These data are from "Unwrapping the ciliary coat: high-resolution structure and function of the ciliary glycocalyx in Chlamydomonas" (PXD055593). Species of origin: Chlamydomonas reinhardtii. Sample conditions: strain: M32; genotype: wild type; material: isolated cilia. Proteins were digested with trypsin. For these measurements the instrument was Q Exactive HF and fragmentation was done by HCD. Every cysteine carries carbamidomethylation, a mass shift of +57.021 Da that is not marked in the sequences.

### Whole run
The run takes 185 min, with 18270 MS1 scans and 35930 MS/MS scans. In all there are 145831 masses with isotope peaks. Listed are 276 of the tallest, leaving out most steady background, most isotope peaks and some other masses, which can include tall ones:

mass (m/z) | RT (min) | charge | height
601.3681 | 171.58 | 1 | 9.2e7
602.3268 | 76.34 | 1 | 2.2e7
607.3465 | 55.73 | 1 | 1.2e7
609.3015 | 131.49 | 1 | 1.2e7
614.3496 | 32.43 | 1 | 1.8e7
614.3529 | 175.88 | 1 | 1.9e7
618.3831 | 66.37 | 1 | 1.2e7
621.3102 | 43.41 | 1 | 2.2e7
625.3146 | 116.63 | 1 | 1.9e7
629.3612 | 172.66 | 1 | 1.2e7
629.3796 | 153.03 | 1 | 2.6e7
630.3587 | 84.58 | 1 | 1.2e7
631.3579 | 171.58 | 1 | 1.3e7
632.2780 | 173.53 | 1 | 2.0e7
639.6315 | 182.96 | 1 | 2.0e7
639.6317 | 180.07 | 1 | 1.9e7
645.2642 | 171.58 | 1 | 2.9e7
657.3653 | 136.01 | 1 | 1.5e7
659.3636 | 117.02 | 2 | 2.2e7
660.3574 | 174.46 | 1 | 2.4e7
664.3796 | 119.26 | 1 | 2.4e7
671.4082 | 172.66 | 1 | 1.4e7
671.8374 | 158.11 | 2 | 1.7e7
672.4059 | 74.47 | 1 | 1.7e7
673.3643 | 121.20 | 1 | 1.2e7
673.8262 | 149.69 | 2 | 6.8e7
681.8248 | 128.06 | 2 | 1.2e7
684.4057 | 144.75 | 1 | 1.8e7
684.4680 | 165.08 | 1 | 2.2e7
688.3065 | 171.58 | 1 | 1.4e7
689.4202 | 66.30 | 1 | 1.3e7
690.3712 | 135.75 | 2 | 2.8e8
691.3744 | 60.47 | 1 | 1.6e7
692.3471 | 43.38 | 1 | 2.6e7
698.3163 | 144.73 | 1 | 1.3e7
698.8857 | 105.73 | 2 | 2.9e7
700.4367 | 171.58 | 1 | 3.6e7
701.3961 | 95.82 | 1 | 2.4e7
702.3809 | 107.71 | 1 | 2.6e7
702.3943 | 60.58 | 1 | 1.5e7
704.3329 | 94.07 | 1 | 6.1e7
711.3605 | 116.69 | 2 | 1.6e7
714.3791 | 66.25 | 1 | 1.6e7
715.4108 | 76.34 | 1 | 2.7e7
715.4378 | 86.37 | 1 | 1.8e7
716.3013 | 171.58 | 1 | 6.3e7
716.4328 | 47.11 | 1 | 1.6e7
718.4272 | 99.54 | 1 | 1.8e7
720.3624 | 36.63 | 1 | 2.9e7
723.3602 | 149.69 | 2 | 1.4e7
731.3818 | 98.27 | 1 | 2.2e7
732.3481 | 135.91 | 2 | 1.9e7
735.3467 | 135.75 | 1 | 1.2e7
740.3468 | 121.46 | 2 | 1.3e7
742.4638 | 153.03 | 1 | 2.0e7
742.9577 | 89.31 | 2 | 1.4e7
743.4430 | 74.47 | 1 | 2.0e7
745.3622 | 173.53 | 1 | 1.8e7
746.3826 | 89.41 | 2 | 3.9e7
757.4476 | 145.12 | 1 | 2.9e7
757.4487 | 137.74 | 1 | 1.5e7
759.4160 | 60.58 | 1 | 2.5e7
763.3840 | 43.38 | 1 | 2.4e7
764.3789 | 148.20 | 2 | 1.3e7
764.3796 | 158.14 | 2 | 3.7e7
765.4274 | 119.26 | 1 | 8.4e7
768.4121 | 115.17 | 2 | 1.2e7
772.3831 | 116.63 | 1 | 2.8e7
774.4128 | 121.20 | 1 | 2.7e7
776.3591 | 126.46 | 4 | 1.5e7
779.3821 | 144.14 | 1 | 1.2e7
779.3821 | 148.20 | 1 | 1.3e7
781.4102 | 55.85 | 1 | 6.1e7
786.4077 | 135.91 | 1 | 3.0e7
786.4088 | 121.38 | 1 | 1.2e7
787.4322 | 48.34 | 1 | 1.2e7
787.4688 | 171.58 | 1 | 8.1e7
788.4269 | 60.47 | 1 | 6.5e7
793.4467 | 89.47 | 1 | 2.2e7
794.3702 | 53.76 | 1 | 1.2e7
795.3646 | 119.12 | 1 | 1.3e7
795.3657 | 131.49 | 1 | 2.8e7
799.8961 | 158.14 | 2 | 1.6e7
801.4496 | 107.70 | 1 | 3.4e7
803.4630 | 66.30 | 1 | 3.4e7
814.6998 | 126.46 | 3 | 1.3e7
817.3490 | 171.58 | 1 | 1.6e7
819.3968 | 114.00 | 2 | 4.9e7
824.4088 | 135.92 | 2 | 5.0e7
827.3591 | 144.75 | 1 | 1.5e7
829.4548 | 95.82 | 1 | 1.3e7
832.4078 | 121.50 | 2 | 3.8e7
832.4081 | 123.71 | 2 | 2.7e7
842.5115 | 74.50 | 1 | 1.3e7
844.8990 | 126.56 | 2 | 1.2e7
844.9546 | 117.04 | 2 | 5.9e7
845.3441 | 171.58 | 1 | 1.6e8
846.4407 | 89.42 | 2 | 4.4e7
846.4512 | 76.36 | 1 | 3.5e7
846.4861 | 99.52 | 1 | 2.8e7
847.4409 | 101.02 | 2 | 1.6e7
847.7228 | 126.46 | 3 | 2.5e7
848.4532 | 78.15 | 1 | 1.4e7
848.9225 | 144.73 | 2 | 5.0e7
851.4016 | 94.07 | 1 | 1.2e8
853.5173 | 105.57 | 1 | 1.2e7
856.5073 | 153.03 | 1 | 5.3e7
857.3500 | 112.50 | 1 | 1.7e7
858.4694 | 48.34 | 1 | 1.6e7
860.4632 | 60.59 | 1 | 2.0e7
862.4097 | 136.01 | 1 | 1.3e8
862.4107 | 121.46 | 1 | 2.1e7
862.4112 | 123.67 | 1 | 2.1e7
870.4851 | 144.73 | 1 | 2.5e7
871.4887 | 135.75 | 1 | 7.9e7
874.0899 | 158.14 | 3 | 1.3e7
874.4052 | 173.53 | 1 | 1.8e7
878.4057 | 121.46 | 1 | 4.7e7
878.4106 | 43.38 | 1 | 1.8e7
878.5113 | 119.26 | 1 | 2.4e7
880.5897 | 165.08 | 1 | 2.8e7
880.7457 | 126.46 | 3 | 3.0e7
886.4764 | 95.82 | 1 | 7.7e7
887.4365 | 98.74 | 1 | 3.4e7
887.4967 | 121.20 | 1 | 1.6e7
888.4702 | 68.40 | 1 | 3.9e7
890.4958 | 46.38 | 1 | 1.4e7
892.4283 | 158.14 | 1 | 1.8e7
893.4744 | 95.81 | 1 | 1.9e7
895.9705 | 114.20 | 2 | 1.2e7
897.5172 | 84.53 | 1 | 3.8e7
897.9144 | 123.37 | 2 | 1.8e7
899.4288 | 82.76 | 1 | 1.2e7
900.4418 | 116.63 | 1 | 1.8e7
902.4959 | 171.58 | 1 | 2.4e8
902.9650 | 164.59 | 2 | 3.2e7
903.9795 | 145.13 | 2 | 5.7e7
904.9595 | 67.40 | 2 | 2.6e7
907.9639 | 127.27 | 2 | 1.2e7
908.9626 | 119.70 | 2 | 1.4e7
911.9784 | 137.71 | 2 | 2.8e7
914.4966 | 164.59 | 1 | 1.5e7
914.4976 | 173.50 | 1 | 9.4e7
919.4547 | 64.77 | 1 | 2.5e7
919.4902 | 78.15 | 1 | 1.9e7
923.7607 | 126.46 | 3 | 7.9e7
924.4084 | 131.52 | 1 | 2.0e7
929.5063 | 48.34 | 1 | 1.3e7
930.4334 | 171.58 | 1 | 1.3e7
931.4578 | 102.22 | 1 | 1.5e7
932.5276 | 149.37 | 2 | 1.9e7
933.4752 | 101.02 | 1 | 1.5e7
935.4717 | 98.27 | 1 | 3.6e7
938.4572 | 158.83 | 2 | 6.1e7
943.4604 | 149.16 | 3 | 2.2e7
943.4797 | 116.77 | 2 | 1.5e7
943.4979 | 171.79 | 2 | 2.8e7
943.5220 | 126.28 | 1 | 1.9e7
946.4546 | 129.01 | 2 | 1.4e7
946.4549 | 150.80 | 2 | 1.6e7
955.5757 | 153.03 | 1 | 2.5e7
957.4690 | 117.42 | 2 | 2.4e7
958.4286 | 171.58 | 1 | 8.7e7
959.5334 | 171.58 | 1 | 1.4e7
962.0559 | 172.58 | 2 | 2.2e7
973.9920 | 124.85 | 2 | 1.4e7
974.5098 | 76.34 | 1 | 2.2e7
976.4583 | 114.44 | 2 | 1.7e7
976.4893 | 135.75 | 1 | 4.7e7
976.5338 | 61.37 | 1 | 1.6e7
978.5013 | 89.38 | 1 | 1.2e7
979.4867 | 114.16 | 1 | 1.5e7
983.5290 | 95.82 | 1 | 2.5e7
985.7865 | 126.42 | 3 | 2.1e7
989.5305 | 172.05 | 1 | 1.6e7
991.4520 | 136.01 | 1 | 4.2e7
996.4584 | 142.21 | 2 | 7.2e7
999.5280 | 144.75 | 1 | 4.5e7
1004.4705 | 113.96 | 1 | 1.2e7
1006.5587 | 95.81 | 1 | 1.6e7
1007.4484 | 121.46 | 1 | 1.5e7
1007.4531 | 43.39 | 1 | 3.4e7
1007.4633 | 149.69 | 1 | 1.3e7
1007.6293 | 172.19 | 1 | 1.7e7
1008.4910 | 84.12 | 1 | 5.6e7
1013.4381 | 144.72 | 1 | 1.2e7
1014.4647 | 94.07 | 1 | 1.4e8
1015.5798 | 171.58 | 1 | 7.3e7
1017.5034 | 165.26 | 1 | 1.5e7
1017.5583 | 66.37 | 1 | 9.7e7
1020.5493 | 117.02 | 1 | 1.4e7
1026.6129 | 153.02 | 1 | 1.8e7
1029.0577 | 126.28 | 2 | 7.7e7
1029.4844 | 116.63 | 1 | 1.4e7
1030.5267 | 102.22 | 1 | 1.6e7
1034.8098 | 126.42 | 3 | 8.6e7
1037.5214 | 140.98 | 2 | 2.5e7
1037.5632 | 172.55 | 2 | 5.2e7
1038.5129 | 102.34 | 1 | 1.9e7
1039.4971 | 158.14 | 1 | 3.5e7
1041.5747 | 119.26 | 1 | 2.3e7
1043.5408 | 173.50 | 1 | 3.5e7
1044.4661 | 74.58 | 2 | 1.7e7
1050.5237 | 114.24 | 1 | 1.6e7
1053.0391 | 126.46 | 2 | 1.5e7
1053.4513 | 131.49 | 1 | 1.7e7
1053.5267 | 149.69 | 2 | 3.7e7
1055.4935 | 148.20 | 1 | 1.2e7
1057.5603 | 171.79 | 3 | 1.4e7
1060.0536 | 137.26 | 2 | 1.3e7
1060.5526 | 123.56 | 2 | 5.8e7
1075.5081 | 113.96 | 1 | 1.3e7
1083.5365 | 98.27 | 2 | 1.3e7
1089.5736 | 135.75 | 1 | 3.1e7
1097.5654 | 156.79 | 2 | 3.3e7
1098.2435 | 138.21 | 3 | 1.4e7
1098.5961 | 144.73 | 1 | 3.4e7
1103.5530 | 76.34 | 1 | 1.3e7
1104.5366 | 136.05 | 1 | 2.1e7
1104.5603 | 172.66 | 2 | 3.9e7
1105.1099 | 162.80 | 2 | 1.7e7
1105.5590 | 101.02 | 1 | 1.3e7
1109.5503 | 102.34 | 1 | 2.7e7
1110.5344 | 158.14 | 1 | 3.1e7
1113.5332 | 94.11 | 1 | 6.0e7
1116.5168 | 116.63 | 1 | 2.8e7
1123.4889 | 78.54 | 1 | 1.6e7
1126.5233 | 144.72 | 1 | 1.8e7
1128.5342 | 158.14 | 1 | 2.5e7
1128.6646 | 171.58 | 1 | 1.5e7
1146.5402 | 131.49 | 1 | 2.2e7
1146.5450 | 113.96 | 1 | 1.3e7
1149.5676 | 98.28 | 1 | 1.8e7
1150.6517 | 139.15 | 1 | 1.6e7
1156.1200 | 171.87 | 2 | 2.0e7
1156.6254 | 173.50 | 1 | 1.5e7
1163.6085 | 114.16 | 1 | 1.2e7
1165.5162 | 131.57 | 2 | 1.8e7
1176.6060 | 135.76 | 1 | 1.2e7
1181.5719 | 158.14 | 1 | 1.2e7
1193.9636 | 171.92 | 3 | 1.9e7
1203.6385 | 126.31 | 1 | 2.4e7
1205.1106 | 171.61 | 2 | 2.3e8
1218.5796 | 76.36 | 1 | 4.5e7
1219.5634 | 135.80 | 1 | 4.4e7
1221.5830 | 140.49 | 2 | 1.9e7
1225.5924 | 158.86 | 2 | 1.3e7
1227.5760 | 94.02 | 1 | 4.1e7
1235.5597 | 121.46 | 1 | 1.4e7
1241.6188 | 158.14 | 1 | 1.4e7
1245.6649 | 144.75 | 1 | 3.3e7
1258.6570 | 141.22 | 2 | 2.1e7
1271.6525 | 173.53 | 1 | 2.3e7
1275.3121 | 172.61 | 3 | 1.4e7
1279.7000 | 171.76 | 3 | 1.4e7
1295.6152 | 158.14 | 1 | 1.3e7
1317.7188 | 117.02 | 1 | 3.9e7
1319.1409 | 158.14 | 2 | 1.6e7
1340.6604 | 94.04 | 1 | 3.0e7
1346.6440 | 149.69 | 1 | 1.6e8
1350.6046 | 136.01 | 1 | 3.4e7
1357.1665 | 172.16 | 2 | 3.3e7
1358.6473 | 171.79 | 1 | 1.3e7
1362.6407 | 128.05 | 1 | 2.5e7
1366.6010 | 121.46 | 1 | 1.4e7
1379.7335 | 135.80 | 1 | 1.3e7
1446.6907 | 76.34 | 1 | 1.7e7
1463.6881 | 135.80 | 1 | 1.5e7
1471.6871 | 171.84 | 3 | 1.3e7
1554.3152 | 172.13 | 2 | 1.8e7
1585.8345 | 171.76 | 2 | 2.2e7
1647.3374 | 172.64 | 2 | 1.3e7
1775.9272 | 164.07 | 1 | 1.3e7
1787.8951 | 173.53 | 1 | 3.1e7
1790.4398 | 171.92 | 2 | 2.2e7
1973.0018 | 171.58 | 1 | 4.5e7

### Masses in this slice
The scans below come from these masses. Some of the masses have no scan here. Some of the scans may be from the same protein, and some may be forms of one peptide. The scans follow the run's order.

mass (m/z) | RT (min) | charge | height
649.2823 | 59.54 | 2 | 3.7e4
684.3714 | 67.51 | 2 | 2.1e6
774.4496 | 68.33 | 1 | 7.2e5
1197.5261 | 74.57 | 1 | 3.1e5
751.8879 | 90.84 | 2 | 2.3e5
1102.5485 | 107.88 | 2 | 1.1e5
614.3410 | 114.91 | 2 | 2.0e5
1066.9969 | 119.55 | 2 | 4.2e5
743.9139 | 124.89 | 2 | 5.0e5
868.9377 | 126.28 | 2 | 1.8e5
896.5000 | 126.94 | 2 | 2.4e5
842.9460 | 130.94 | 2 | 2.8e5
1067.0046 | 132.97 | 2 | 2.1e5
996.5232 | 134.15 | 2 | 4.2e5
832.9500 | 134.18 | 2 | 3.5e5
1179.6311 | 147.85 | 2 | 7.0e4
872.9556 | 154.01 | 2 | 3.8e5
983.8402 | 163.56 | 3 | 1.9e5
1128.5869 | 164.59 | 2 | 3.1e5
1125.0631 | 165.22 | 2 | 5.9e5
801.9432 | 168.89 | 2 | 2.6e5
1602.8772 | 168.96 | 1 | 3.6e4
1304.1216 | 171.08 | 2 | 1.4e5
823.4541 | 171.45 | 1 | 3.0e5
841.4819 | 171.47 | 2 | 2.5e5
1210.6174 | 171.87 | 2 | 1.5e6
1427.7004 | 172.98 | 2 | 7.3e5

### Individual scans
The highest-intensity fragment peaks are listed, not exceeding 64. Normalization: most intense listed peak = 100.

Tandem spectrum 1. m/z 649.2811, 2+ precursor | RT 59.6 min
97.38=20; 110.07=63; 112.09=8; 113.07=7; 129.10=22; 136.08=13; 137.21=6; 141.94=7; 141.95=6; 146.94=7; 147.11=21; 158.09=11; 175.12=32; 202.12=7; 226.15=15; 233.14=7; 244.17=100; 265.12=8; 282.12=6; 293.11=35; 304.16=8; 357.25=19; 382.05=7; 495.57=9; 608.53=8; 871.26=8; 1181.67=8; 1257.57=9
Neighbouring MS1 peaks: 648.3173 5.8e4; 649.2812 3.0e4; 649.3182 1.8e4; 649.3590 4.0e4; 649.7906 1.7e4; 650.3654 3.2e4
Fragment matches: {"175.12": "y1", "304.16": "y2", "158.09": "y1-NH3", "112.09": "imm. R-NH3"}
First choice: KM[Oxidation]QM[Oxidation]DAADAER - 0.60; other - 0.40
Source protein: Flagellar associated protein (CHLRE_03g171900v5, A0A2K3DX53), if the peptide is right

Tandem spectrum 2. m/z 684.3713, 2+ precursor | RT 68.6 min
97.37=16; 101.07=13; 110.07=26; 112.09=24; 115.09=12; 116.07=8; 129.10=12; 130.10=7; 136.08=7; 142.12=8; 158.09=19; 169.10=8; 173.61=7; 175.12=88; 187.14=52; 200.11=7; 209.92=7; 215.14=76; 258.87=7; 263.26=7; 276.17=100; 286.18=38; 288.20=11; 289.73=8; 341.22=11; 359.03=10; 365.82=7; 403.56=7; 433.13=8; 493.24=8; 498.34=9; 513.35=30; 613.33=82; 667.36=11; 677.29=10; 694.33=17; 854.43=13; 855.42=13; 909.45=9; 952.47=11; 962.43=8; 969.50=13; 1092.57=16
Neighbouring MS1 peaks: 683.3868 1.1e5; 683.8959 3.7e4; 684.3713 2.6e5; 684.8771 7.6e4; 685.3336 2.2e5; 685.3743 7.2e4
Fragment matches: {"175.12": "y1", "276.17": "y2", "215.14": "b2", "286.18": "b3", "1092.57": "b11", "158.09": "y1-NH3", "854.43": "y8-H2O", "952.47": "y9-NH3", "187.14": "a2", "112.09": "imm. R-NH3"}
First choice: TLALPGGNRPDTR - 0.75; other - 0.25
Source protein: Uncharacterized protein (CHLRE_03g169750v5, A8IEU5), if the peptide is right

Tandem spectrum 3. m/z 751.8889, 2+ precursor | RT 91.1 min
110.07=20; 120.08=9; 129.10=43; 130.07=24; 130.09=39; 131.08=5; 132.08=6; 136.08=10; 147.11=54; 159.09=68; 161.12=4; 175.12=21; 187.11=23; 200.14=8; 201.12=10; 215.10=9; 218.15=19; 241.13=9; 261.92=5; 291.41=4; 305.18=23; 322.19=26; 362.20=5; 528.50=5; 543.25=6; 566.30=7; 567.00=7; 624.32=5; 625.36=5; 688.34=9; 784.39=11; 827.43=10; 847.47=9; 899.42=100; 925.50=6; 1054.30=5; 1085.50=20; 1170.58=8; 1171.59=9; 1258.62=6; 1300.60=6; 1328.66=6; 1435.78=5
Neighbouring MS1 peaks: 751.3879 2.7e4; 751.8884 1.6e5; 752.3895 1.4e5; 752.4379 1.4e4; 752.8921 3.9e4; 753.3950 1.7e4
Fragment matches: {"147.11": "y1", "218.15": "y2", "305.18": "y3", "215.10": "b2", "784.39": "b8", "899.42": "b9", "1085.50": "b10", "543.25": "b10++", "129.10": "y1-H2O", "130.09": "y1-NH3", "200.14": "y2-H2O", "201.12": "y2-NH3", "187.11": "a2", "159.09": "imm. W"}
First choice: DVTRPSGADWLSAK - 0.99
Source protein: AAA+ ATPase domain-containing protein (CHLRE_02g107050v5, A0A2K3E2P7)

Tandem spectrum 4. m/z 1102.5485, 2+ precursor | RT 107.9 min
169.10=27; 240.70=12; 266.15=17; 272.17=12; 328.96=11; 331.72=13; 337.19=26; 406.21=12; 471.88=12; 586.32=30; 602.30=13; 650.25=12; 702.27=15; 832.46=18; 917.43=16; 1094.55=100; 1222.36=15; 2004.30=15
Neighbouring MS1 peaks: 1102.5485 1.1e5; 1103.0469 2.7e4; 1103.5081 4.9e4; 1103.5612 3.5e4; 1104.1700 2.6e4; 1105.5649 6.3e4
Fragment matches: {"272.17": "y2", "1094.55": "b9"}
First choice: MLHAWEVARCFSCRKPR - 0.50; other - 0.50
Source protein: L-ornithine N(5)-oxygenase (CHLRE_10g436450v5, A0A2K3DA79), if the peptide is right

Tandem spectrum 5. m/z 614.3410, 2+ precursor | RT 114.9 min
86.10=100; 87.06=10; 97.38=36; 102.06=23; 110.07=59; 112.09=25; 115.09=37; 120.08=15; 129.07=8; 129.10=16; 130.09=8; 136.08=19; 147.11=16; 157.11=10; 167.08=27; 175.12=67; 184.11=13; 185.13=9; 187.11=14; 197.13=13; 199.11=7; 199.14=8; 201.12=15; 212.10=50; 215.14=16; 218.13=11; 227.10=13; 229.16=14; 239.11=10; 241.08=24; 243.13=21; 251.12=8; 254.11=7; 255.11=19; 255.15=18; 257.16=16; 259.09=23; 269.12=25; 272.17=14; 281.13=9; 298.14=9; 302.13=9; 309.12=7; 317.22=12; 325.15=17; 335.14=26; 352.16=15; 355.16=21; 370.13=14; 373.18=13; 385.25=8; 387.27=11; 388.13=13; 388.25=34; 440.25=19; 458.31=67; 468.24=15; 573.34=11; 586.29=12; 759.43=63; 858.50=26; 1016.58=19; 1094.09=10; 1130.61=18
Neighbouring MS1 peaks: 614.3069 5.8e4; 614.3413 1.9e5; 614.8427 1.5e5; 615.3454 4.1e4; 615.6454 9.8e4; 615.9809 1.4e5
Fragment matches: {"175.12": "y1", "387.27": "y3", "458.31": "y4", "573.34": "y5", "759.43": "y7", "858.50": "y8", "1016.58": "y10", "1130.61": "y11", "212.10": "b2", "269.12": "b3", "157.11": "y1-H2O", "257.16": "y2-NH3", "251.12": "b3-H2O", "352.16": "b4-H2O", "184.11": "a2", "302.13": "internal SVD", "86.10": "imm. L/I", "87.06": "imm. N", "112.09": "imm. R-NH3"}
First choice: PNGTVSVDALVR - 0.99
Source protein: Flagellar associated protein (CHLRE_03g171900v5, A0A2K3DX53)

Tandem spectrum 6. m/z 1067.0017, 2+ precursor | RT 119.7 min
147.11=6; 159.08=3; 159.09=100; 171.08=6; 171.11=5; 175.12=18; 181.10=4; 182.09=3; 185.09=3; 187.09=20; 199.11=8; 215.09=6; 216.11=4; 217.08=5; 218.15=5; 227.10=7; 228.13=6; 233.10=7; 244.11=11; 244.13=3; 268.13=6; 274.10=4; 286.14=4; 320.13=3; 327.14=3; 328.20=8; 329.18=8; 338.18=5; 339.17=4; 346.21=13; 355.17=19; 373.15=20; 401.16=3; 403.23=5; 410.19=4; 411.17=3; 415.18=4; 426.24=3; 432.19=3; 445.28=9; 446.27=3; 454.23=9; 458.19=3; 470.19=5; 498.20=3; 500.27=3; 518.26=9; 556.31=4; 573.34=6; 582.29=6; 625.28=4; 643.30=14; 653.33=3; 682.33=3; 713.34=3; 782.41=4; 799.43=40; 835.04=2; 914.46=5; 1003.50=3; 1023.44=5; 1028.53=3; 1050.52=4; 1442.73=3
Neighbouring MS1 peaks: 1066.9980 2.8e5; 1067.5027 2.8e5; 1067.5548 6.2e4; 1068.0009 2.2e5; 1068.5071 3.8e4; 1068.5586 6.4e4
Fragment matches: {"147.11": "y1", "218.15": "y2", "346.21": "y3", "445.28": "y4", "573.34": "y5", "799.43": "y7", "914.46": "y8", "373.15": "b3", "328.20": "y3-H2O", "329.18": "y3-NH3", "556.31": "y5-NH3", "782.41": "y7-NH3", "159.08": "a2", "171.11": "internal PT-CO", "181.10": "internal PT-H2O", "185.09": "internal SP", "199.11": "internal PT", "215.09": "internal MT-H2O", "216.11": "internal GW-CO", "217.08": "internal SE", "227.10": "internal PE", "228.13": "internal QV", "233.10": "internal MT", "244.11": "internal GW", "268.13": "internal TSP-H2O", "286.14": "internal TSP", "320.13": "internal MTS", "415.18": "internal PTSE", "454.23": "internal PEQV", "470.19": "internal DPEQ", "582.29": "internal PEQVQ", "643.30": "internal PTSELD", "653.33": "internal PEQVQA", "159.09": "imm. W"}
First choice: EGWMTSPTSELDPEQVQAK - 0.90
Source protein: AAA+ ATPase domain-containing protein (CHLRE_02g107050v5, A0A2K3E2P7)

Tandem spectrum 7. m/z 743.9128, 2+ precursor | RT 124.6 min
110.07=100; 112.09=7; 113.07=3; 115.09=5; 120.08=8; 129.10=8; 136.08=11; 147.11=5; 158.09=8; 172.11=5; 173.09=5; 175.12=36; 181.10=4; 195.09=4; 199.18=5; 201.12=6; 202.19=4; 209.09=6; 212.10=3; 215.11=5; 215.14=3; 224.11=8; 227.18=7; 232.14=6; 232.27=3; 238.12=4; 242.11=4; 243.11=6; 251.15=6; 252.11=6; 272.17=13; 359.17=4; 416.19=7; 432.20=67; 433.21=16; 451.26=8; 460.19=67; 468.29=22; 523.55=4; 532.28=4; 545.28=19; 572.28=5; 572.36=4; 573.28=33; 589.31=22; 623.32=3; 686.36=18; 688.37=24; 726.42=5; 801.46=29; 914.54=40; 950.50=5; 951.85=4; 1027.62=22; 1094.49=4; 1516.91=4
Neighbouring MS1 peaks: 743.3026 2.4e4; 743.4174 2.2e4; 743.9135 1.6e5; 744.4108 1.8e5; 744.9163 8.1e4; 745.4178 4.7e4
Fragment matches: {"175.12": "y1", "232.14": "y2", "532.28": "y6", "589.31": "y7", "688.37": "y8", "801.46": "y9", "914.54": "y10", "1027.62": "y11", "209.09": "b2", "460.19": "b5", "573.28": "b6", "686.36": "b7", "158.09": "y1-NH3", "215.11": "y2-NH3", "359.17": "y4-NH3", "416.19": "y5-NH3", "572.28": "y7-NH3", "181.10": "a2", "238.12": "a3", "432.20": "a5", "545.28": "a6", "195.09": "internal GH", "199.18": "internal LL-CO", "212.10": "internal PGG", "227.18": "internal LL", "251.15": "internal HL", "252.11": "internal GGH", "110.07": "imm. H", "112.09": "imm. R-NH3"}
First choice: [Gln->pyro-Glu]-QPGGHLLLVGVGGSGR - 0.99
Source protein: AAA+ ATPase domain-containing protein (CHLRE_02g107050v5, A0A2K3E2P7)

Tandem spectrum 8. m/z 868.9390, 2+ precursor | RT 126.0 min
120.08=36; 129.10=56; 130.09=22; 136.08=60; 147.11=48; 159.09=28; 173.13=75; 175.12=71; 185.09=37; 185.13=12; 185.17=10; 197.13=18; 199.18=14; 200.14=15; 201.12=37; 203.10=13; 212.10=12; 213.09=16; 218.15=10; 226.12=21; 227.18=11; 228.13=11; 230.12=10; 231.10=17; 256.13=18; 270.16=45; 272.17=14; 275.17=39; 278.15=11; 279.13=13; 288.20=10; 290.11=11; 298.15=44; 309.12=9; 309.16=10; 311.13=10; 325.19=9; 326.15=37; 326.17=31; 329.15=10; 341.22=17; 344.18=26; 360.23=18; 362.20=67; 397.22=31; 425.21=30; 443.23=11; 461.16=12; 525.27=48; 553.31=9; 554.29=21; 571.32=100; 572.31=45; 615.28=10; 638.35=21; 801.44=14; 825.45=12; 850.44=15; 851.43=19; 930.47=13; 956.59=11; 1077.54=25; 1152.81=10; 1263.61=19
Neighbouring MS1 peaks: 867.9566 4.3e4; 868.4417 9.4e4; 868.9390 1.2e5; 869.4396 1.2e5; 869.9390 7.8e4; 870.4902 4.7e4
Fragment matches: {"175.12": "y1", "288.20": "y2", "801.44": "y6", "930.47": "y7", "1077.54": "y8", "1263.61": "y10", "201.12": "b2", "173.13": "a2", "120.08": "imm. F", "159.09": "imm. W"}
First choice: TVTTAADFEWQAQLR - 0.99
Source protein: AAA+ ATPase domain-containing protein (CHLRE_02g107050v5, A0A2K3E2P7)

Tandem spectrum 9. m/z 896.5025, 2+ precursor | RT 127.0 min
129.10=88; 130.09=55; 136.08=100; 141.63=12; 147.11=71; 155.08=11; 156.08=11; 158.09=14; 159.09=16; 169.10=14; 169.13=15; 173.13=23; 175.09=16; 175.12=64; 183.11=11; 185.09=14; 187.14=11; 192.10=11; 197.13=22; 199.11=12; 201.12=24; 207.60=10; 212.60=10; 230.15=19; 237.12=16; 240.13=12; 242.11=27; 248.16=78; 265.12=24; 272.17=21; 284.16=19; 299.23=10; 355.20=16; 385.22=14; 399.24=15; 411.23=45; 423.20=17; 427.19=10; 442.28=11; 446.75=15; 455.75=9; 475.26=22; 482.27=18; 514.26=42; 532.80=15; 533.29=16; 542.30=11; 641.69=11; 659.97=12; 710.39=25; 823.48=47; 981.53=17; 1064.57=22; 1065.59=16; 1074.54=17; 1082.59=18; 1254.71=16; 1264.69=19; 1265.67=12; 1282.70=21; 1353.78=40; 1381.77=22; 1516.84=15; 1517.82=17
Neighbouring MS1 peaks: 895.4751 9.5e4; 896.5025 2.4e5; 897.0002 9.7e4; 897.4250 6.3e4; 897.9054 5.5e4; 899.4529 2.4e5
Fragment matches: {"147.11": "y1", "248.16": "y2", "411.23": "y3", "399.24": "b3", "514.26": "b4", "710.39": "b6", "823.48": "b7", "455.75": "b8++", "981.53": "b9", "1082.59": "b10", "1282.70": "b12", "1381.77": "b13", "129.10": "y1-H2O", "130.09": "y1-NH3", "230.15": "y2-H2O", "1065.59": "y10-NH3", "533.29": "y10-NH3++", "446.75": "b8-H2O++", "482.27": "b9-H2O++", "1064.57": "b10-H2O", "532.80": "b10-H2O++", "1264.69": "b12-H2O", "1265.67": "b12-NH3", "1254.71": "a12", "1353.78": "a13", "169.13": "internal PV-CO", "173.13": "internal IS-CO", "183.11": "internal IS-H2O", "197.13": "internal PV", "201.12": "internal IS", "237.12": "internal YT-CO", "265.12": "internal YT", "385.22": "internal LRD", "136.08": "imm. Y"}
First choice: ELRDPVISATLSVYTK - 0.99
Source protein: AAA+ ATPase domain-containing protein (CHLRE_02g107050v5, A0A2K3E2P7)

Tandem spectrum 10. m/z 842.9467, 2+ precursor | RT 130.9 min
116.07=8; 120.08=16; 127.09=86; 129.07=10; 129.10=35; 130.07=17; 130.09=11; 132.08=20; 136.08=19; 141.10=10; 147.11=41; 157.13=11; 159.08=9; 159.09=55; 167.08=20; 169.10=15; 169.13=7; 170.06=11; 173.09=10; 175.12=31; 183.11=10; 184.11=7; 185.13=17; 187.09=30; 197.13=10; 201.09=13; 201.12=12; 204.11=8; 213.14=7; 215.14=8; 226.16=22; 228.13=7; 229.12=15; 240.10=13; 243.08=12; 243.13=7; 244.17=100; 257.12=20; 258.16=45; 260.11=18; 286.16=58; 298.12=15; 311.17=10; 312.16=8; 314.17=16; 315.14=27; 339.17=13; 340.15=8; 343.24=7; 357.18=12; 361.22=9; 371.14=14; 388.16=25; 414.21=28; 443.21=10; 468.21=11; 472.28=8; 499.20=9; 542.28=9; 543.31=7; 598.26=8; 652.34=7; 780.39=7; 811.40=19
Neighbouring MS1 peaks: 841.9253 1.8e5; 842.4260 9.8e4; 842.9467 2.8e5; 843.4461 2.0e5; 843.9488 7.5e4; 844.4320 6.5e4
Fragment matches: {"147.11": "y1", "244.17": "y2", "343.24": "y3", "472.28": "y4", "543.31": "y5", "286.16": "b2", "414.21": "b3", "129.10": "y1-H2O", "130.09": "y1-NH3", "226.16": "y2-H2O", "258.16": "a2", "314.17": "internal ELA", "339.17": "internal QVE-H2O", "357.18": "internal QVE", "388.16": "internal QMQ", "443.21": "internal ELAE", "159.09": "imm. W"}
First choice: VWQMQQVELAEVPK - 0.99
Source protein: AAA+ ATPase domain-containing protein (CHLRE_02g107050v5, A0A2K3E2P7)

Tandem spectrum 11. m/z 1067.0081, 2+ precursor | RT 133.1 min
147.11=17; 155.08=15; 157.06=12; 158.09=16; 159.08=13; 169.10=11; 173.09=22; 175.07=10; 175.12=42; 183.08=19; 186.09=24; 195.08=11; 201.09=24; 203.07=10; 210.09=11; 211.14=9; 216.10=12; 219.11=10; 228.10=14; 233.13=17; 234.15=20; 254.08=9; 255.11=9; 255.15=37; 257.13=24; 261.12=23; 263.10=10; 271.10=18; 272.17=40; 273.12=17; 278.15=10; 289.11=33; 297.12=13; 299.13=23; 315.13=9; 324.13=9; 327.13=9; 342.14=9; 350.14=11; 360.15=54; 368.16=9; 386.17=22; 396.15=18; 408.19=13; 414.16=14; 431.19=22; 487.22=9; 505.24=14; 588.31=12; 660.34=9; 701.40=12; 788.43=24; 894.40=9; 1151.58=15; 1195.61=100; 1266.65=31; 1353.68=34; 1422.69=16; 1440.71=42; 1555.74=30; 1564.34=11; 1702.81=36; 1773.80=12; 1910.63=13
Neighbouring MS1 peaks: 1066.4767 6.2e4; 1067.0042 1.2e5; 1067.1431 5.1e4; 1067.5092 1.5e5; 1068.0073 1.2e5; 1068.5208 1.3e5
Fragment matches: {"175.12": "y1", "272.17": "y2", "588.31": "y6", "701.40": "y7", "788.43": "y8", "1195.61": "y11", "1266.65": "y12", "1353.68": "y13", "1440.71": "y14", "1555.74": "y15", "1702.81": "y16", "175.07": "b2", "289.11": "b3", "360.15": "b4", "431.19": "b5", "158.09": "y1-NH3", "255.15": "y2-NH3", "1422.69": "y14-H2O", "157.06": "b2-H2O", "271.10": "b3-H2O", "342.14": "b4-H2O", "414.16": "b5-NH3", "261.12": "a3", "159.08": "internal SA", "169.10": "internal AP", "186.09": "internal NA", "203.07": "internal DS", "216.10": "internal ASG", "219.11": "internal AF", "255.11": "internal SNA-H2O", "257.13": "internal NAA", "263.10": "internal FD", "273.12": "internal SNA", "350.14": "internal FDS", "408.19": "internal PYF"}
First choice: SSNAAFDSSAPYFSLASGTPR - 0.99
Source protein: Uncharacterized protein (CHLRE_03g169750v5, A8IEU5)

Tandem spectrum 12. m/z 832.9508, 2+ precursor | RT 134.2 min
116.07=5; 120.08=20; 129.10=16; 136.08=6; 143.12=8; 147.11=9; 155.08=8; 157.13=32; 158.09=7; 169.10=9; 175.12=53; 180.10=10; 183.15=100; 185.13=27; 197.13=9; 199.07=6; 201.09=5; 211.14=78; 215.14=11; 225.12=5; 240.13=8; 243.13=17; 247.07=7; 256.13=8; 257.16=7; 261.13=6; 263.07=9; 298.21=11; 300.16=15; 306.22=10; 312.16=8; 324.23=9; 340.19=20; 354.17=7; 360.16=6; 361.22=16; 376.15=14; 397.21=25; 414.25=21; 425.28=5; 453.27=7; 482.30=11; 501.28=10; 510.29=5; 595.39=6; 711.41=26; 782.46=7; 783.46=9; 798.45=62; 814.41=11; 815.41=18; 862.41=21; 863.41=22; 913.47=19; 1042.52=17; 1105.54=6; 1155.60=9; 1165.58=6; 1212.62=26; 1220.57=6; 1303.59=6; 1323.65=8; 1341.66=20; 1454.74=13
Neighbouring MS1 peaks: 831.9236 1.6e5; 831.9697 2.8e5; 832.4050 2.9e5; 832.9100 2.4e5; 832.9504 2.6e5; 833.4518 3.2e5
Fragment matches: {"175.12": "y1", "414.25": "y4", "501.28": "y5", "711.41": "y7", "798.45": "y8", "913.47": "y9", "1042.52": "y10", "1155.60": "y11", "1212.62": "y12", "1341.66": "y13", "1454.74": "y14", "211.14": "b2", "324.23": "b3", "453.27": "b4", "510.29": "b5", "158.09": "y1-NH3", "1323.65": "y13-H2O", "306.22": "b3-H2O", "183.15": "a2", "482.30": "a5", "169.10": "internal PA", "215.14": "internal LE-CO", "225.12": "internal LE-H2O", "240.13": "internal PAA", "243.13": "internal LE", "256.13": "internal SPA", "300.16": "internal LEG", "340.19": "internal PLE"}
First choice: LPLEGLEDSPLSPAAR - 0.99
Source protein: TOG domain-containing protein (CHLRE_06g278219v5, A0A2K3DP87)
Apparently also in the isolation window: AILM[Oxidation]DLEPGTMDSVR [z=2] - b2 185.13, b3 298.21, y3 361.22, y8 862.41, b12 1303.59

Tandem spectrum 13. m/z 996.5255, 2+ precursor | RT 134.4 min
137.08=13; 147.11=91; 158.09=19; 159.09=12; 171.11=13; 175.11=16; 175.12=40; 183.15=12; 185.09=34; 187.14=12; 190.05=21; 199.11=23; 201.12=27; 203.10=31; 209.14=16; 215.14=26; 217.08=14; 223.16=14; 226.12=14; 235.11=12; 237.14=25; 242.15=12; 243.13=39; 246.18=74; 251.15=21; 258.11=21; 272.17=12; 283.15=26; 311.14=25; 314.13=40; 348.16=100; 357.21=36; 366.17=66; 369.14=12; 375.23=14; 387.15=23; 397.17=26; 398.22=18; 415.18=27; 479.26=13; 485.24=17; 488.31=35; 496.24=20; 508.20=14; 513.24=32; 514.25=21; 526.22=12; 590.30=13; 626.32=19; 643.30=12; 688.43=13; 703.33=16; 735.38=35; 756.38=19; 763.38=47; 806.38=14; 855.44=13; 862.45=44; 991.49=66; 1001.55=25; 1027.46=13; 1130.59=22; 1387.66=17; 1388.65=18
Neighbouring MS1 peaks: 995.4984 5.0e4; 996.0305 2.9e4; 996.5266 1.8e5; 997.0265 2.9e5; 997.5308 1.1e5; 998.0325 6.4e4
Fragment matches: {"147.11": "y1", "246.18": "y2", "375.23": "y3", "488.31": "y4", "688.43": "y6", "1001.55": "y9", "1130.59": "y10", "203.10": "b2", "366.17": "b3", "513.24": "b4", "626.32": "b5", "763.38": "b6", "862.45": "b7", "991.49": "b8", "703.33": "b12++", "357.21": "y3-H2O", "185.09": "b2-H2O", "348.16": "b3-H2O", "1387.66": "b12-H2O", "175.11": "a2", "485.24": "a4", "735.38": "a6", "171.11": "internal PT-CO", "199.11": "internal PT", "201.12": "internal TV", "209.14": "internal HV-CO", "215.14": "internal LE-CO", "217.08": "internal TD", "223.16": "internal LH-CO", "237.14": "internal HV", "243.13": "internal LE", "251.15": "internal LH", "283.15": "internal YF-CO", "311.14": "internal YF", "314.13": "internal PTD", "398.22": "internal FLH", "415.18": "internal PTDT", "479.26": "internal LHVE", "514.25": "internal PTDTV"}
First choice: TTYFLHVEPTDTVLEVK - 0.99
Source protein: Ubiquitin-like domain-containing protein (CHLRE_12g554750v5, A0A2K3D5V9)

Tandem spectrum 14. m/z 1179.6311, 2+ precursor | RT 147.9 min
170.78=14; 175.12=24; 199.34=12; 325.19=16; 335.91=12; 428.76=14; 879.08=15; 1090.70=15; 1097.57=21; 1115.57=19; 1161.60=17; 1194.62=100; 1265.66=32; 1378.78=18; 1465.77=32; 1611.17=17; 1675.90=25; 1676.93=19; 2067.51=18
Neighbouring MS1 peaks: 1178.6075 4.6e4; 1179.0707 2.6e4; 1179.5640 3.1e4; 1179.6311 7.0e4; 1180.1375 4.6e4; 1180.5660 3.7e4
Fragment matches: {"175.12": "y1", "1097.57": "y13", "1194.62": "y14", "1265.66": "y15", "1465.77": "y17", "1675.90": "y19", "325.19": "internal INP"}
First choice: LGGGGGGINPLSIAPPLGPSGAGAASGR - 0.60; other - 0.40
Source protein: Uncharacterized protein (CHLRE_03g169750v5, A8IEU5), if the peptide is right

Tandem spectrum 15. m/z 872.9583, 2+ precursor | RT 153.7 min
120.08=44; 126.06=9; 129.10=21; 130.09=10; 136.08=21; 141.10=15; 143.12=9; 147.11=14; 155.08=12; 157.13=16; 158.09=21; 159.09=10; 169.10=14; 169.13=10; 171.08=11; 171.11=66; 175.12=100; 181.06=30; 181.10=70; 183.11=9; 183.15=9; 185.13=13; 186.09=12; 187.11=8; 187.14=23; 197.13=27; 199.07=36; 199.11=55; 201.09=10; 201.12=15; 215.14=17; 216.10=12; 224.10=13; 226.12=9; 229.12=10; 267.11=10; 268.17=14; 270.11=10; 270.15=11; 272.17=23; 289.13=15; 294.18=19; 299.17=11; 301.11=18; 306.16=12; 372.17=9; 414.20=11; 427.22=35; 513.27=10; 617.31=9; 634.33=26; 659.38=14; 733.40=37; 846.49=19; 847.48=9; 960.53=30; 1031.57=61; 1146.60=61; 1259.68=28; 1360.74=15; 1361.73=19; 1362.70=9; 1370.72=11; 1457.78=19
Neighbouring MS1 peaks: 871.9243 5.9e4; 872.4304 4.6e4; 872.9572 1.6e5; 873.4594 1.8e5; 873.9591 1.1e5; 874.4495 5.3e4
Fragment matches: {"175.12": "y1", "306.16": "y2", "634.33": "y5", "733.40": "y6", "846.49": "y7", "960.53": "y8", "1031.57": "y9", "1146.60": "y10", "1259.68": "y11", "1360.74": "y12", "1457.78": "y13", "158.09": "y1-NH3", "289.13": "y2-NH3", "617.31": "y5-NH3", "199.07": "b2-H2O", "270.11": "b3-H2O", "270.15": "internal APT", "299.17": "internal ANL", "301.11": "internal DAN", "414.20": "internal LDAN", "427.22": "internal PTLD"}
First choice: ESAPTLDANLVNTLMR - 0.99
Source protein: AAA+ ATPase domain-containing protein (CHLRE_02g107050v5, A0A2K3E2P7)

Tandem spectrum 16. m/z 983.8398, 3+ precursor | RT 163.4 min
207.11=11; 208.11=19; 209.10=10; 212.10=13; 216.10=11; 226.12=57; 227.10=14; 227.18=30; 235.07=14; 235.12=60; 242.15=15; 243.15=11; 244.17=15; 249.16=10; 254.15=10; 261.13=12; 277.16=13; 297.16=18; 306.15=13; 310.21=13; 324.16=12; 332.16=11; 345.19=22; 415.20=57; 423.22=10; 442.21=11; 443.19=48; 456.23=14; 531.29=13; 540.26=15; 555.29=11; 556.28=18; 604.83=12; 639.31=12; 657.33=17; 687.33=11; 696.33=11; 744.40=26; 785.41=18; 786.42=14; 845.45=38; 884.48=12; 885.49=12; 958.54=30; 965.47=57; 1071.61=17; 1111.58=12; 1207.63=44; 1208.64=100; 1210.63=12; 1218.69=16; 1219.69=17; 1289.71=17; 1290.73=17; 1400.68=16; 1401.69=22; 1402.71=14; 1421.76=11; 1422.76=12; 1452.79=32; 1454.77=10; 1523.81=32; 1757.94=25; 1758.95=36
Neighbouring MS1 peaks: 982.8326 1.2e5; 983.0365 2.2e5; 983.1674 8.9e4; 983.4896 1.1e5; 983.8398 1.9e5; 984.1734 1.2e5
Fragment matches: {"531.29": "y5", "744.40": "y8", "845.45": "y9", "423.22": "y9++", "958.54": "y10", "1071.61": "y11", "1218.69": "y12", "1289.71": "y13", "1452.79": "y14", "1523.81": "y15", "1757.94": "y17", "227.18": "b2", "310.21": "b3-CH4SO", "216.10": "internal TGG", "306.15": "internal PHA", "540.26": "internal PHAYA", "687.33": "internal PHAYAF", "1219.69": "y12 M+1", "1758.95": "y17 M+1"}
First choice: ILM[Oxidation]SGTESQLDPHAYAFLLTGGVGVAER picked at isotope +1 - 0.90
Source protein: AAA+ ATPase domain-containing protein (CHLRE_02g107050v5, A0A2K3E2P7)

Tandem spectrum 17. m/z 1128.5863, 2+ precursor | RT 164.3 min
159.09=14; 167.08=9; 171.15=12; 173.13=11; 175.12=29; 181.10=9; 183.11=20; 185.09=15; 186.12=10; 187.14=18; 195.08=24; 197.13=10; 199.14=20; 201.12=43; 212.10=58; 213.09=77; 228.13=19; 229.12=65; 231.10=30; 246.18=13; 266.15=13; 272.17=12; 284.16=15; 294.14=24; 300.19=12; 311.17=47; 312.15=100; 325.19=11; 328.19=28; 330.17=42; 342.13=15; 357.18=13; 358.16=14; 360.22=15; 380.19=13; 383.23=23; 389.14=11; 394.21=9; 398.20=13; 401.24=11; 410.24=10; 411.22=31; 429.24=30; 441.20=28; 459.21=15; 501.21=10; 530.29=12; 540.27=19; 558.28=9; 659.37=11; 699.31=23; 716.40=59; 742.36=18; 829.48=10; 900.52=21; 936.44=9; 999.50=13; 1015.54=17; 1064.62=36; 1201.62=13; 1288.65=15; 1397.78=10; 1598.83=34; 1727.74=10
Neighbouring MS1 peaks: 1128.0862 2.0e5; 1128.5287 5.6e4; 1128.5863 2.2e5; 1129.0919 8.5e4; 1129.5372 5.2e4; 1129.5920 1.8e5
Fragment matches: {"246.18": "y2", "360.22": "y3", "659.37": "y6", "716.40": "y7", "829.48": "y8", "900.52": "y9", "1015.54": "y10", "1201.62": "y11", "1288.65": "y12", "1598.83": "y15", "231.10": "b2", "330.17": "b3", "429.24": "b4", "558.28": "b5", "213.09": "b2-H2O", "312.15": "b3-H2O", "411.22": "b4-H2O", "540.27": "b5-H2O", "401.24": "a4", "228.13": "internal IGG", "300.19": "internal TVV", "311.17": "internal VPN", "328.19": "internal VVE", "357.18": "internal LEN", "398.20": "internal PNVS", "410.24": "internal VPNV", "699.31": "internal PNVSWD", "159.09": "imm. W"}
First choice: ETVVEVPNVSWDAIGGLENVK picked at isotope +1 - 0.98
Source protein: Uncharacterized protein (CHLRE_06g269950v5, A8HW56)

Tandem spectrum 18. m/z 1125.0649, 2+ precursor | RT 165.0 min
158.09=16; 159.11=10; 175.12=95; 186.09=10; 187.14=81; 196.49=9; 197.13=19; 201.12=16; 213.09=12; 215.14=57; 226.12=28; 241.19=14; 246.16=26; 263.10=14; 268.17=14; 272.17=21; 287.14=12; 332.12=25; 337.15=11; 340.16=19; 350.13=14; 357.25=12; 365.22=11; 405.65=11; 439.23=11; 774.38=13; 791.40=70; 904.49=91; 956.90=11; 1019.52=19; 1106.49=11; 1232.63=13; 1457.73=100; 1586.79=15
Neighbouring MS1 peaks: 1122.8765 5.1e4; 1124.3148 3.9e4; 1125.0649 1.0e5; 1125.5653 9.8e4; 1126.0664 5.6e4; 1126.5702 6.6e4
Fragment matches: {"175.12": "y1", "791.40": "y7", "904.49": "y8", "1019.52": "y9", "1232.63": "y11", "1457.73": "y13", "1586.79": "y14", "215.14": "b2", "158.09": "y1-NH3", "197.13": "b2-H2O", "187.14": "a2", "226.12": "internal PQ", "263.10": "internal FD", "268.17": "internal PLG", "332.12": "internal FDS-H2O", "340.16": "internal PQN", "350.13": "internal FDS", "439.23": "internal PQNV"}
First choice: TLFDSVEPQNVDLPLGFSDR - 0.90
Source protein: AAA+ ATPase domain-containing protein (CHLRE_02g107050v5, A0A2K3E2P7)

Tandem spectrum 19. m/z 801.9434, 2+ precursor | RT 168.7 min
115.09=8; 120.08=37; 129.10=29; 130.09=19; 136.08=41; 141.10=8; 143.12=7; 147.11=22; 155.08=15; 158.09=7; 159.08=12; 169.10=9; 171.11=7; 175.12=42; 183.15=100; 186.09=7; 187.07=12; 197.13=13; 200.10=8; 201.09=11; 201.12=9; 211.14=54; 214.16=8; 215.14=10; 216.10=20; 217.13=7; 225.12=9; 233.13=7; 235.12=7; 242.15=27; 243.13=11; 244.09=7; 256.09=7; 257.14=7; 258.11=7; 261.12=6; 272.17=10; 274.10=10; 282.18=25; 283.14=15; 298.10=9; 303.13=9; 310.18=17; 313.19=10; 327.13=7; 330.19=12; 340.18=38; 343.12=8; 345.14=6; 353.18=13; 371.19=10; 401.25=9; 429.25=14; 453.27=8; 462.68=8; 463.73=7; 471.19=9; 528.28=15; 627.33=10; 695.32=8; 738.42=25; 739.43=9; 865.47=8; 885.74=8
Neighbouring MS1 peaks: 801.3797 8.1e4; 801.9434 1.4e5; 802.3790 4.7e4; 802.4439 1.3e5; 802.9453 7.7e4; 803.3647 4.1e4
Fragment matches: {"147.11": "y1", "310.18": "y2", "528.28": "y4", "738.42": "y6", "211.14": "b2", "340.18": "b3", "453.27": "b4", "129.10": "y1-H2O", "130.09": "y1-NH3", "183.15": "a2", "214.16": "internal LQ-CO", "215.14": "internal LE-CO", "225.12": "internal LE-H2O", "235.12": "internal HP", "242.15": "internal LQ", "243.13": "internal LE", "282.18": "internal PIA", "353.18": "internal ELQ-H2O", "371.19": "internal ELQ", "429.25": "internal PIAF", "120.08": "imm. F", "136.08": "imm. Y"}
First choice: PLELQFHPIAFYK - 0.99
Source protein: Flagellar associated protein (CHLRE_03g171900v5, A0A2K3DX53)

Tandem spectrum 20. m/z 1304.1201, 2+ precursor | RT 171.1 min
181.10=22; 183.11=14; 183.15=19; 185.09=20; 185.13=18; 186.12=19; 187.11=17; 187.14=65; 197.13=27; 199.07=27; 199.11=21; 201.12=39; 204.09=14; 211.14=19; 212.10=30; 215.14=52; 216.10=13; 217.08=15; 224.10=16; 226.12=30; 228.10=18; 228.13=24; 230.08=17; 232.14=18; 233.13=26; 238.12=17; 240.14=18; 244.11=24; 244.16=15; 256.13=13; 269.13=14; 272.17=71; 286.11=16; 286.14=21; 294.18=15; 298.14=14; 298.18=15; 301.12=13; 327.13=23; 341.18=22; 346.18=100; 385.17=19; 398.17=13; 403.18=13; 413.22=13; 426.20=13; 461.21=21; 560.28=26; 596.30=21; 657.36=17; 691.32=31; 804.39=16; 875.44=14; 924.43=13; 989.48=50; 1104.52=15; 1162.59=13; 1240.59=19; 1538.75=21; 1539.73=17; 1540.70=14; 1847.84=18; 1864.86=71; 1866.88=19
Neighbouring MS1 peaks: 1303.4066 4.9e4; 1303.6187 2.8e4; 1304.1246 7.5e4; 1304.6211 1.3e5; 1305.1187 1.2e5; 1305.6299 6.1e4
Fragment matches: {"232.14": "y2", "346.18": "y3", "461.21": "y4", "560.28": "y5", "691.32": "y6", "804.39": "y7", "875.44": "y8", "989.48": "y9", "1104.52": "y10", "1538.75": "y14", "1864.86": "y17", "244.11": "b2", "1847.84": "y17-NH3", "924.43": "y17-NH3++", "286.14": "internal IDG", "327.13": "internal PND"}
First choice: GWTIDGLPNDSFSIDNAIMVDNGR - 0.99
Source protein: AAA+ ATPase domain-containing protein (CHLRE_02g107050v5, A0A2K3E2P7)

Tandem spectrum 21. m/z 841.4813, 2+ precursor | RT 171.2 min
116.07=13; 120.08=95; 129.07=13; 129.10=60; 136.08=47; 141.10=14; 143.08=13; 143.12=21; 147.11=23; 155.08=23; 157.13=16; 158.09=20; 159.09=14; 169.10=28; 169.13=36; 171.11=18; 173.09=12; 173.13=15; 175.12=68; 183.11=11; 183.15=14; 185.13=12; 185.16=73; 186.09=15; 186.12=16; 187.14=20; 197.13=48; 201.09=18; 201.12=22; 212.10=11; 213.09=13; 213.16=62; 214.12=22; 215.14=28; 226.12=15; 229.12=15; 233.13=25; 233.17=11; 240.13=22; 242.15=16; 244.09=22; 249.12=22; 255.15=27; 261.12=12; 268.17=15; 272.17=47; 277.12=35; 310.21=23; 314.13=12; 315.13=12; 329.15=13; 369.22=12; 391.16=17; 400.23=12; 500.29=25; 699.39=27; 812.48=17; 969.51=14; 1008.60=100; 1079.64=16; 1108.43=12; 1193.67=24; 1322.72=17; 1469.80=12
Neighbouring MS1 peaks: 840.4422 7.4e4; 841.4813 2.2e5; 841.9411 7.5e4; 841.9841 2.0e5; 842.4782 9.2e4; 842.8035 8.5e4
Fragment matches: {"175.12": "y1", "272.17": "y2", "400.23": "y3", "699.39": "y5", "812.48": "y6", "1008.60": "y8", "1079.64": "y9", "1193.67": "y10", "1322.72": "y11", "1469.80": "y12", "213.16": "b2", "158.09": "y1-NH3", "255.15": "y2-NH3", "185.16": "a2", "268.17": "internal APV", "310.21": "internal PVI", "315.13": "internal ENA", "391.16": "internal FEN", "120.08": "imm. F", "159.09": "imm. W"}
First choice: VLFENAPVIWLQPR - 0.99
Source protein: AAA+ ATPase domain-containing protein (CHLRE_02g107050v5, A0A2K3E2P7)

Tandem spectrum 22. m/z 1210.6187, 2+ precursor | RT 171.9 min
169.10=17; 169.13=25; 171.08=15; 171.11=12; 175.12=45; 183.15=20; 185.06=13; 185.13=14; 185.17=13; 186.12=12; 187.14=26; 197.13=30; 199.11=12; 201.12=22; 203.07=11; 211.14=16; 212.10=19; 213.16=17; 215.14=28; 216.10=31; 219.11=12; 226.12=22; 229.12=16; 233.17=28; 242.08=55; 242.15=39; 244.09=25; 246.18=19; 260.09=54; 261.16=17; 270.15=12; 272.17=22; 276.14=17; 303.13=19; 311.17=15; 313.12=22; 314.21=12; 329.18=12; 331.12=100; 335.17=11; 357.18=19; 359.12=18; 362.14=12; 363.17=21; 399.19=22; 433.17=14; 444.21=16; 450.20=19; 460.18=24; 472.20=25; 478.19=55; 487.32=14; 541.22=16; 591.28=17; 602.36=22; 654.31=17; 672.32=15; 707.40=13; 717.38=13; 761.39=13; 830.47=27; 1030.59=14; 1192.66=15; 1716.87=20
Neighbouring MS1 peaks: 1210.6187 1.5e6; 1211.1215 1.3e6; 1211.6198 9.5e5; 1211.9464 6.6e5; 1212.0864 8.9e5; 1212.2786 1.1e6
Fragment matches: {"246.18": "y2", "487.32": "y4", "602.36": "y5", "717.38": "y6", "830.47": "y7", "1030.59": "y9", "1716.87": "y16", "203.07": "b2", "260.09": "b3", "331.12": "b4", "478.19": "b5", "591.28": "b6", "761.39": "b8", "185.06": "b2-H2O", "242.08": "b3-H2O", "313.12": "b4-H2O", "460.18": "b5-H2O", "303.13": "a4", "216.10": "internal SGA", "276.14": "internal GAF", "311.17": "internal QTV-H2O", "314.21": "internal TVL", "329.18": "internal QTV", "357.18": "internal DIQ", "359.12": "internal DDQ", "363.17": "internal SGAF", "472.20": "internal DDIQ"}
First choice: DSGAFILGGTDDIQTVLDDQIVK - 0.99
Source protein: AAA+ ATPase domain-containing protein (CHLRE_02g107050v5, A0A2K3E2P7)

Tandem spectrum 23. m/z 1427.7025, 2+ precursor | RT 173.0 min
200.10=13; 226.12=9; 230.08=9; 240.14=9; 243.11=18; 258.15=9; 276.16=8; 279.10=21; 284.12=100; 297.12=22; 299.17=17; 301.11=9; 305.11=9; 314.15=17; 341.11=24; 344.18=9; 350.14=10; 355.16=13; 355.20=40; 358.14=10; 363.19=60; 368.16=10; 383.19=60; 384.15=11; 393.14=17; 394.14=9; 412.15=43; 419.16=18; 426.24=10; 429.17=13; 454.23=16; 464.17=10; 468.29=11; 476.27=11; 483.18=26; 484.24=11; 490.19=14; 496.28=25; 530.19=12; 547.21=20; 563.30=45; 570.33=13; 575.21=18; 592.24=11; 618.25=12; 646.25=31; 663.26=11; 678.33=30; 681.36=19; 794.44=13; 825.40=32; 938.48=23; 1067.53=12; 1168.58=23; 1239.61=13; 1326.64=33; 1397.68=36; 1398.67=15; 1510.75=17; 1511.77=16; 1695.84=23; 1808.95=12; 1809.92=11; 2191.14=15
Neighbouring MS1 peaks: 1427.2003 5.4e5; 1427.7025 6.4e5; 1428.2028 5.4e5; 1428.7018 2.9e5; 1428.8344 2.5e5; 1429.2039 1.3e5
Fragment matches: {"276.16": "y2", "363.19": "y3", "476.27": "y4", "563.30": "y5", "678.33": "y6", "825.40": "y7", "938.48": "y8", "1067.53": "y9", "1168.58": "y10", "1239.61": "y11", "1326.64": "y12", "1397.68": "y13", "1695.84": "y16", "1808.95": "y17", "279.10": "b2", "393.14": "b3", "464.17": "b4", "592.24": "b6", "258.15": "y2-H2O", "575.21": "b6-NH3", "646.25": "b7-NH3", "200.10": "internal AGA", "230.08": "internal DN", "240.14": "internal AAP", "243.11": "internal NAG", "284.12": "internal PAD", "299.17": "internal LGQ", "301.11": "internal DNA", "314.15": "internal NAGA", "344.18": "internal TEL", "350.14": "internal FDS", "355.16": "internal APAD", "358.14": "internal DNAG", "383.19": "internal PADV", "496.28": "internal PADVL"}
First choice: YDNAGAAPADVLGQLASATELFDSISEK picked at isotope +1 - 0.99
Source protein: AAA+ ATPase domain-containing protein (CHLRE_02g107050v5, A0A2K3E2P7)

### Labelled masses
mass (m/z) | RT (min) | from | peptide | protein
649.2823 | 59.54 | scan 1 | KM[Oxidation]QM[Oxidation]DAADAER (uncertain) | Flagellar associated protein (A0A2K3DX53), if the peptide is right
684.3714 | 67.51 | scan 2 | TLALPGGNRPDTR (uncertain) | Uncharacterized protein (A8IEU5), if the peptide is right
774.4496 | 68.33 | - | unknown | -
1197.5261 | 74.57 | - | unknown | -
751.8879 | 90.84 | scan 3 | DVTRPSGADWLSAK | AAA+ ATPase domain-containing protein (A0A2K3E2P7)
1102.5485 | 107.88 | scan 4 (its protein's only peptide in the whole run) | MLHAWEVARCFSCRKPR (uncertain) | L-ornithine N(5)-oxygenase (A0A2K3DA79), if the peptide is right (rests on one peptide)
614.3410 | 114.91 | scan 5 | PNGTVSVDALVR | Flagellar associated protein (A0A2K3DX53)
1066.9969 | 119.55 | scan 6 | EGWMTSPTSELDPEQVQAK | AAA+ ATPase domain-containing protein (A0A2K3E2P7)
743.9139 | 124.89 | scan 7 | [Gln->pyro-Glu]-QPGGHLLLVGVGGSGR | AAA+ ATPase domain-containing protein (A0A2K3E2P7)
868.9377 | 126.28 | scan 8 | TVTTAADFEWQAQLR | AAA+ ATPase domain-containing protein (A0A2K3E2P7)
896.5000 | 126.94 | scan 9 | ELRDPVISATLSVYTK | AAA+ ATPase domain-containing protein (A0A2K3E2P7)
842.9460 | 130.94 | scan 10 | VWQMQQVELAEVPK | AAA+ ATPase domain-containing protein (A0A2K3E2P7)
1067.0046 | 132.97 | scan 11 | SSNAAFDSSAPYFSLASGTPR | Uncharacterized protein (A8IEU5)
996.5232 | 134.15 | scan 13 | TTYFLHVEPTDTVLEVK | Ubiquitin-like domain-containing protein (A0A2K3D5V9)
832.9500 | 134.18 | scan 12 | LPLEGLEDSPLSPAAR | TOG domain-containing protein (A0A2K3DP87)
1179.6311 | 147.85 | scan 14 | LGGGGGGINPLSIAPPLGPSGAGAASGR (uncertain) | Uncharacterized protein (A8IEU5), if the peptide is right
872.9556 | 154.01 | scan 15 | ESAPTLDANLVNTLMR | AAA+ ATPase domain-containing protein (A0A2K3E2P7)
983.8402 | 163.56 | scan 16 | ILM[Oxidation]SGTESQLDPHAYAFLLTGGVGVAER picked at isotope +1 | AAA+ ATPase domain-containing protein (A0A2K3E2P7)
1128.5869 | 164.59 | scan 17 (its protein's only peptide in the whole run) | ETVVEVPNVSWDAIGGLENVK picked at isotope +1 | Uncharacterized protein (A8HW56) (rests on one peptide)
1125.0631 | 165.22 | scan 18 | TLFDSVEPQNVDLPLGFSDR | AAA+ ATPase domain-containing protein (A0A2K3E2P7)
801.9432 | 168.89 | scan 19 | PLELQFHPIAFYK | Flagellar associated protein (A0A2K3DX53)
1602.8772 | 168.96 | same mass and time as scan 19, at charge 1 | PLELQFHPIAFYK | Flagellar associated protein (A0A2K3DX53)
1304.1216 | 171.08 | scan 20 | GWTIDGLPNDSFSIDNAIMVDNGR | AAA+ ATPase domain-containing protein (A0A2K3E2P7)
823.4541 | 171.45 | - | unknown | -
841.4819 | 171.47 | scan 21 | VLFENAPVIWLQPR | AAA+ ATPase domain-containing protein (A0A2K3E2P7)
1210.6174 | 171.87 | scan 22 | DSGAFILGGTDDIQTVLDDQIVK | AAA+ ATPase domain-containing protein (A0A2K3E2P7)
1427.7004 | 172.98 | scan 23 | YDNAGAAPADVLGQLASATELFDSISEK picked at isotope +1 | AAA+ ATPase domain-containing protein (A0A2K3E2P7)

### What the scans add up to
- Scans 3, 6, 7, 8, 9, 10, 15, 16, 18, 20, 21, 22 and 23: 13 peptides of AAA+ ATPase domain-containing protein (CHLRE_02g107050v5, A0A2K3E2P7). These scans cover residues 267-280, 808-835, 882-900, 1019-1041, 1352-1366, 1914-1929, 2269-2284, 2463-2478, 3091-3114, 3419-3460, 3491-3510 and 4110-4123 of its 4185 residues.
- Scans 5 and 19: 2 peptides of Flagellar associated protein (CHLRE_03g171900v5, A0A2K3DX53). These scans cover residues 72-84 and 518-529 of its 535 residues. Scan 1 may belong here too.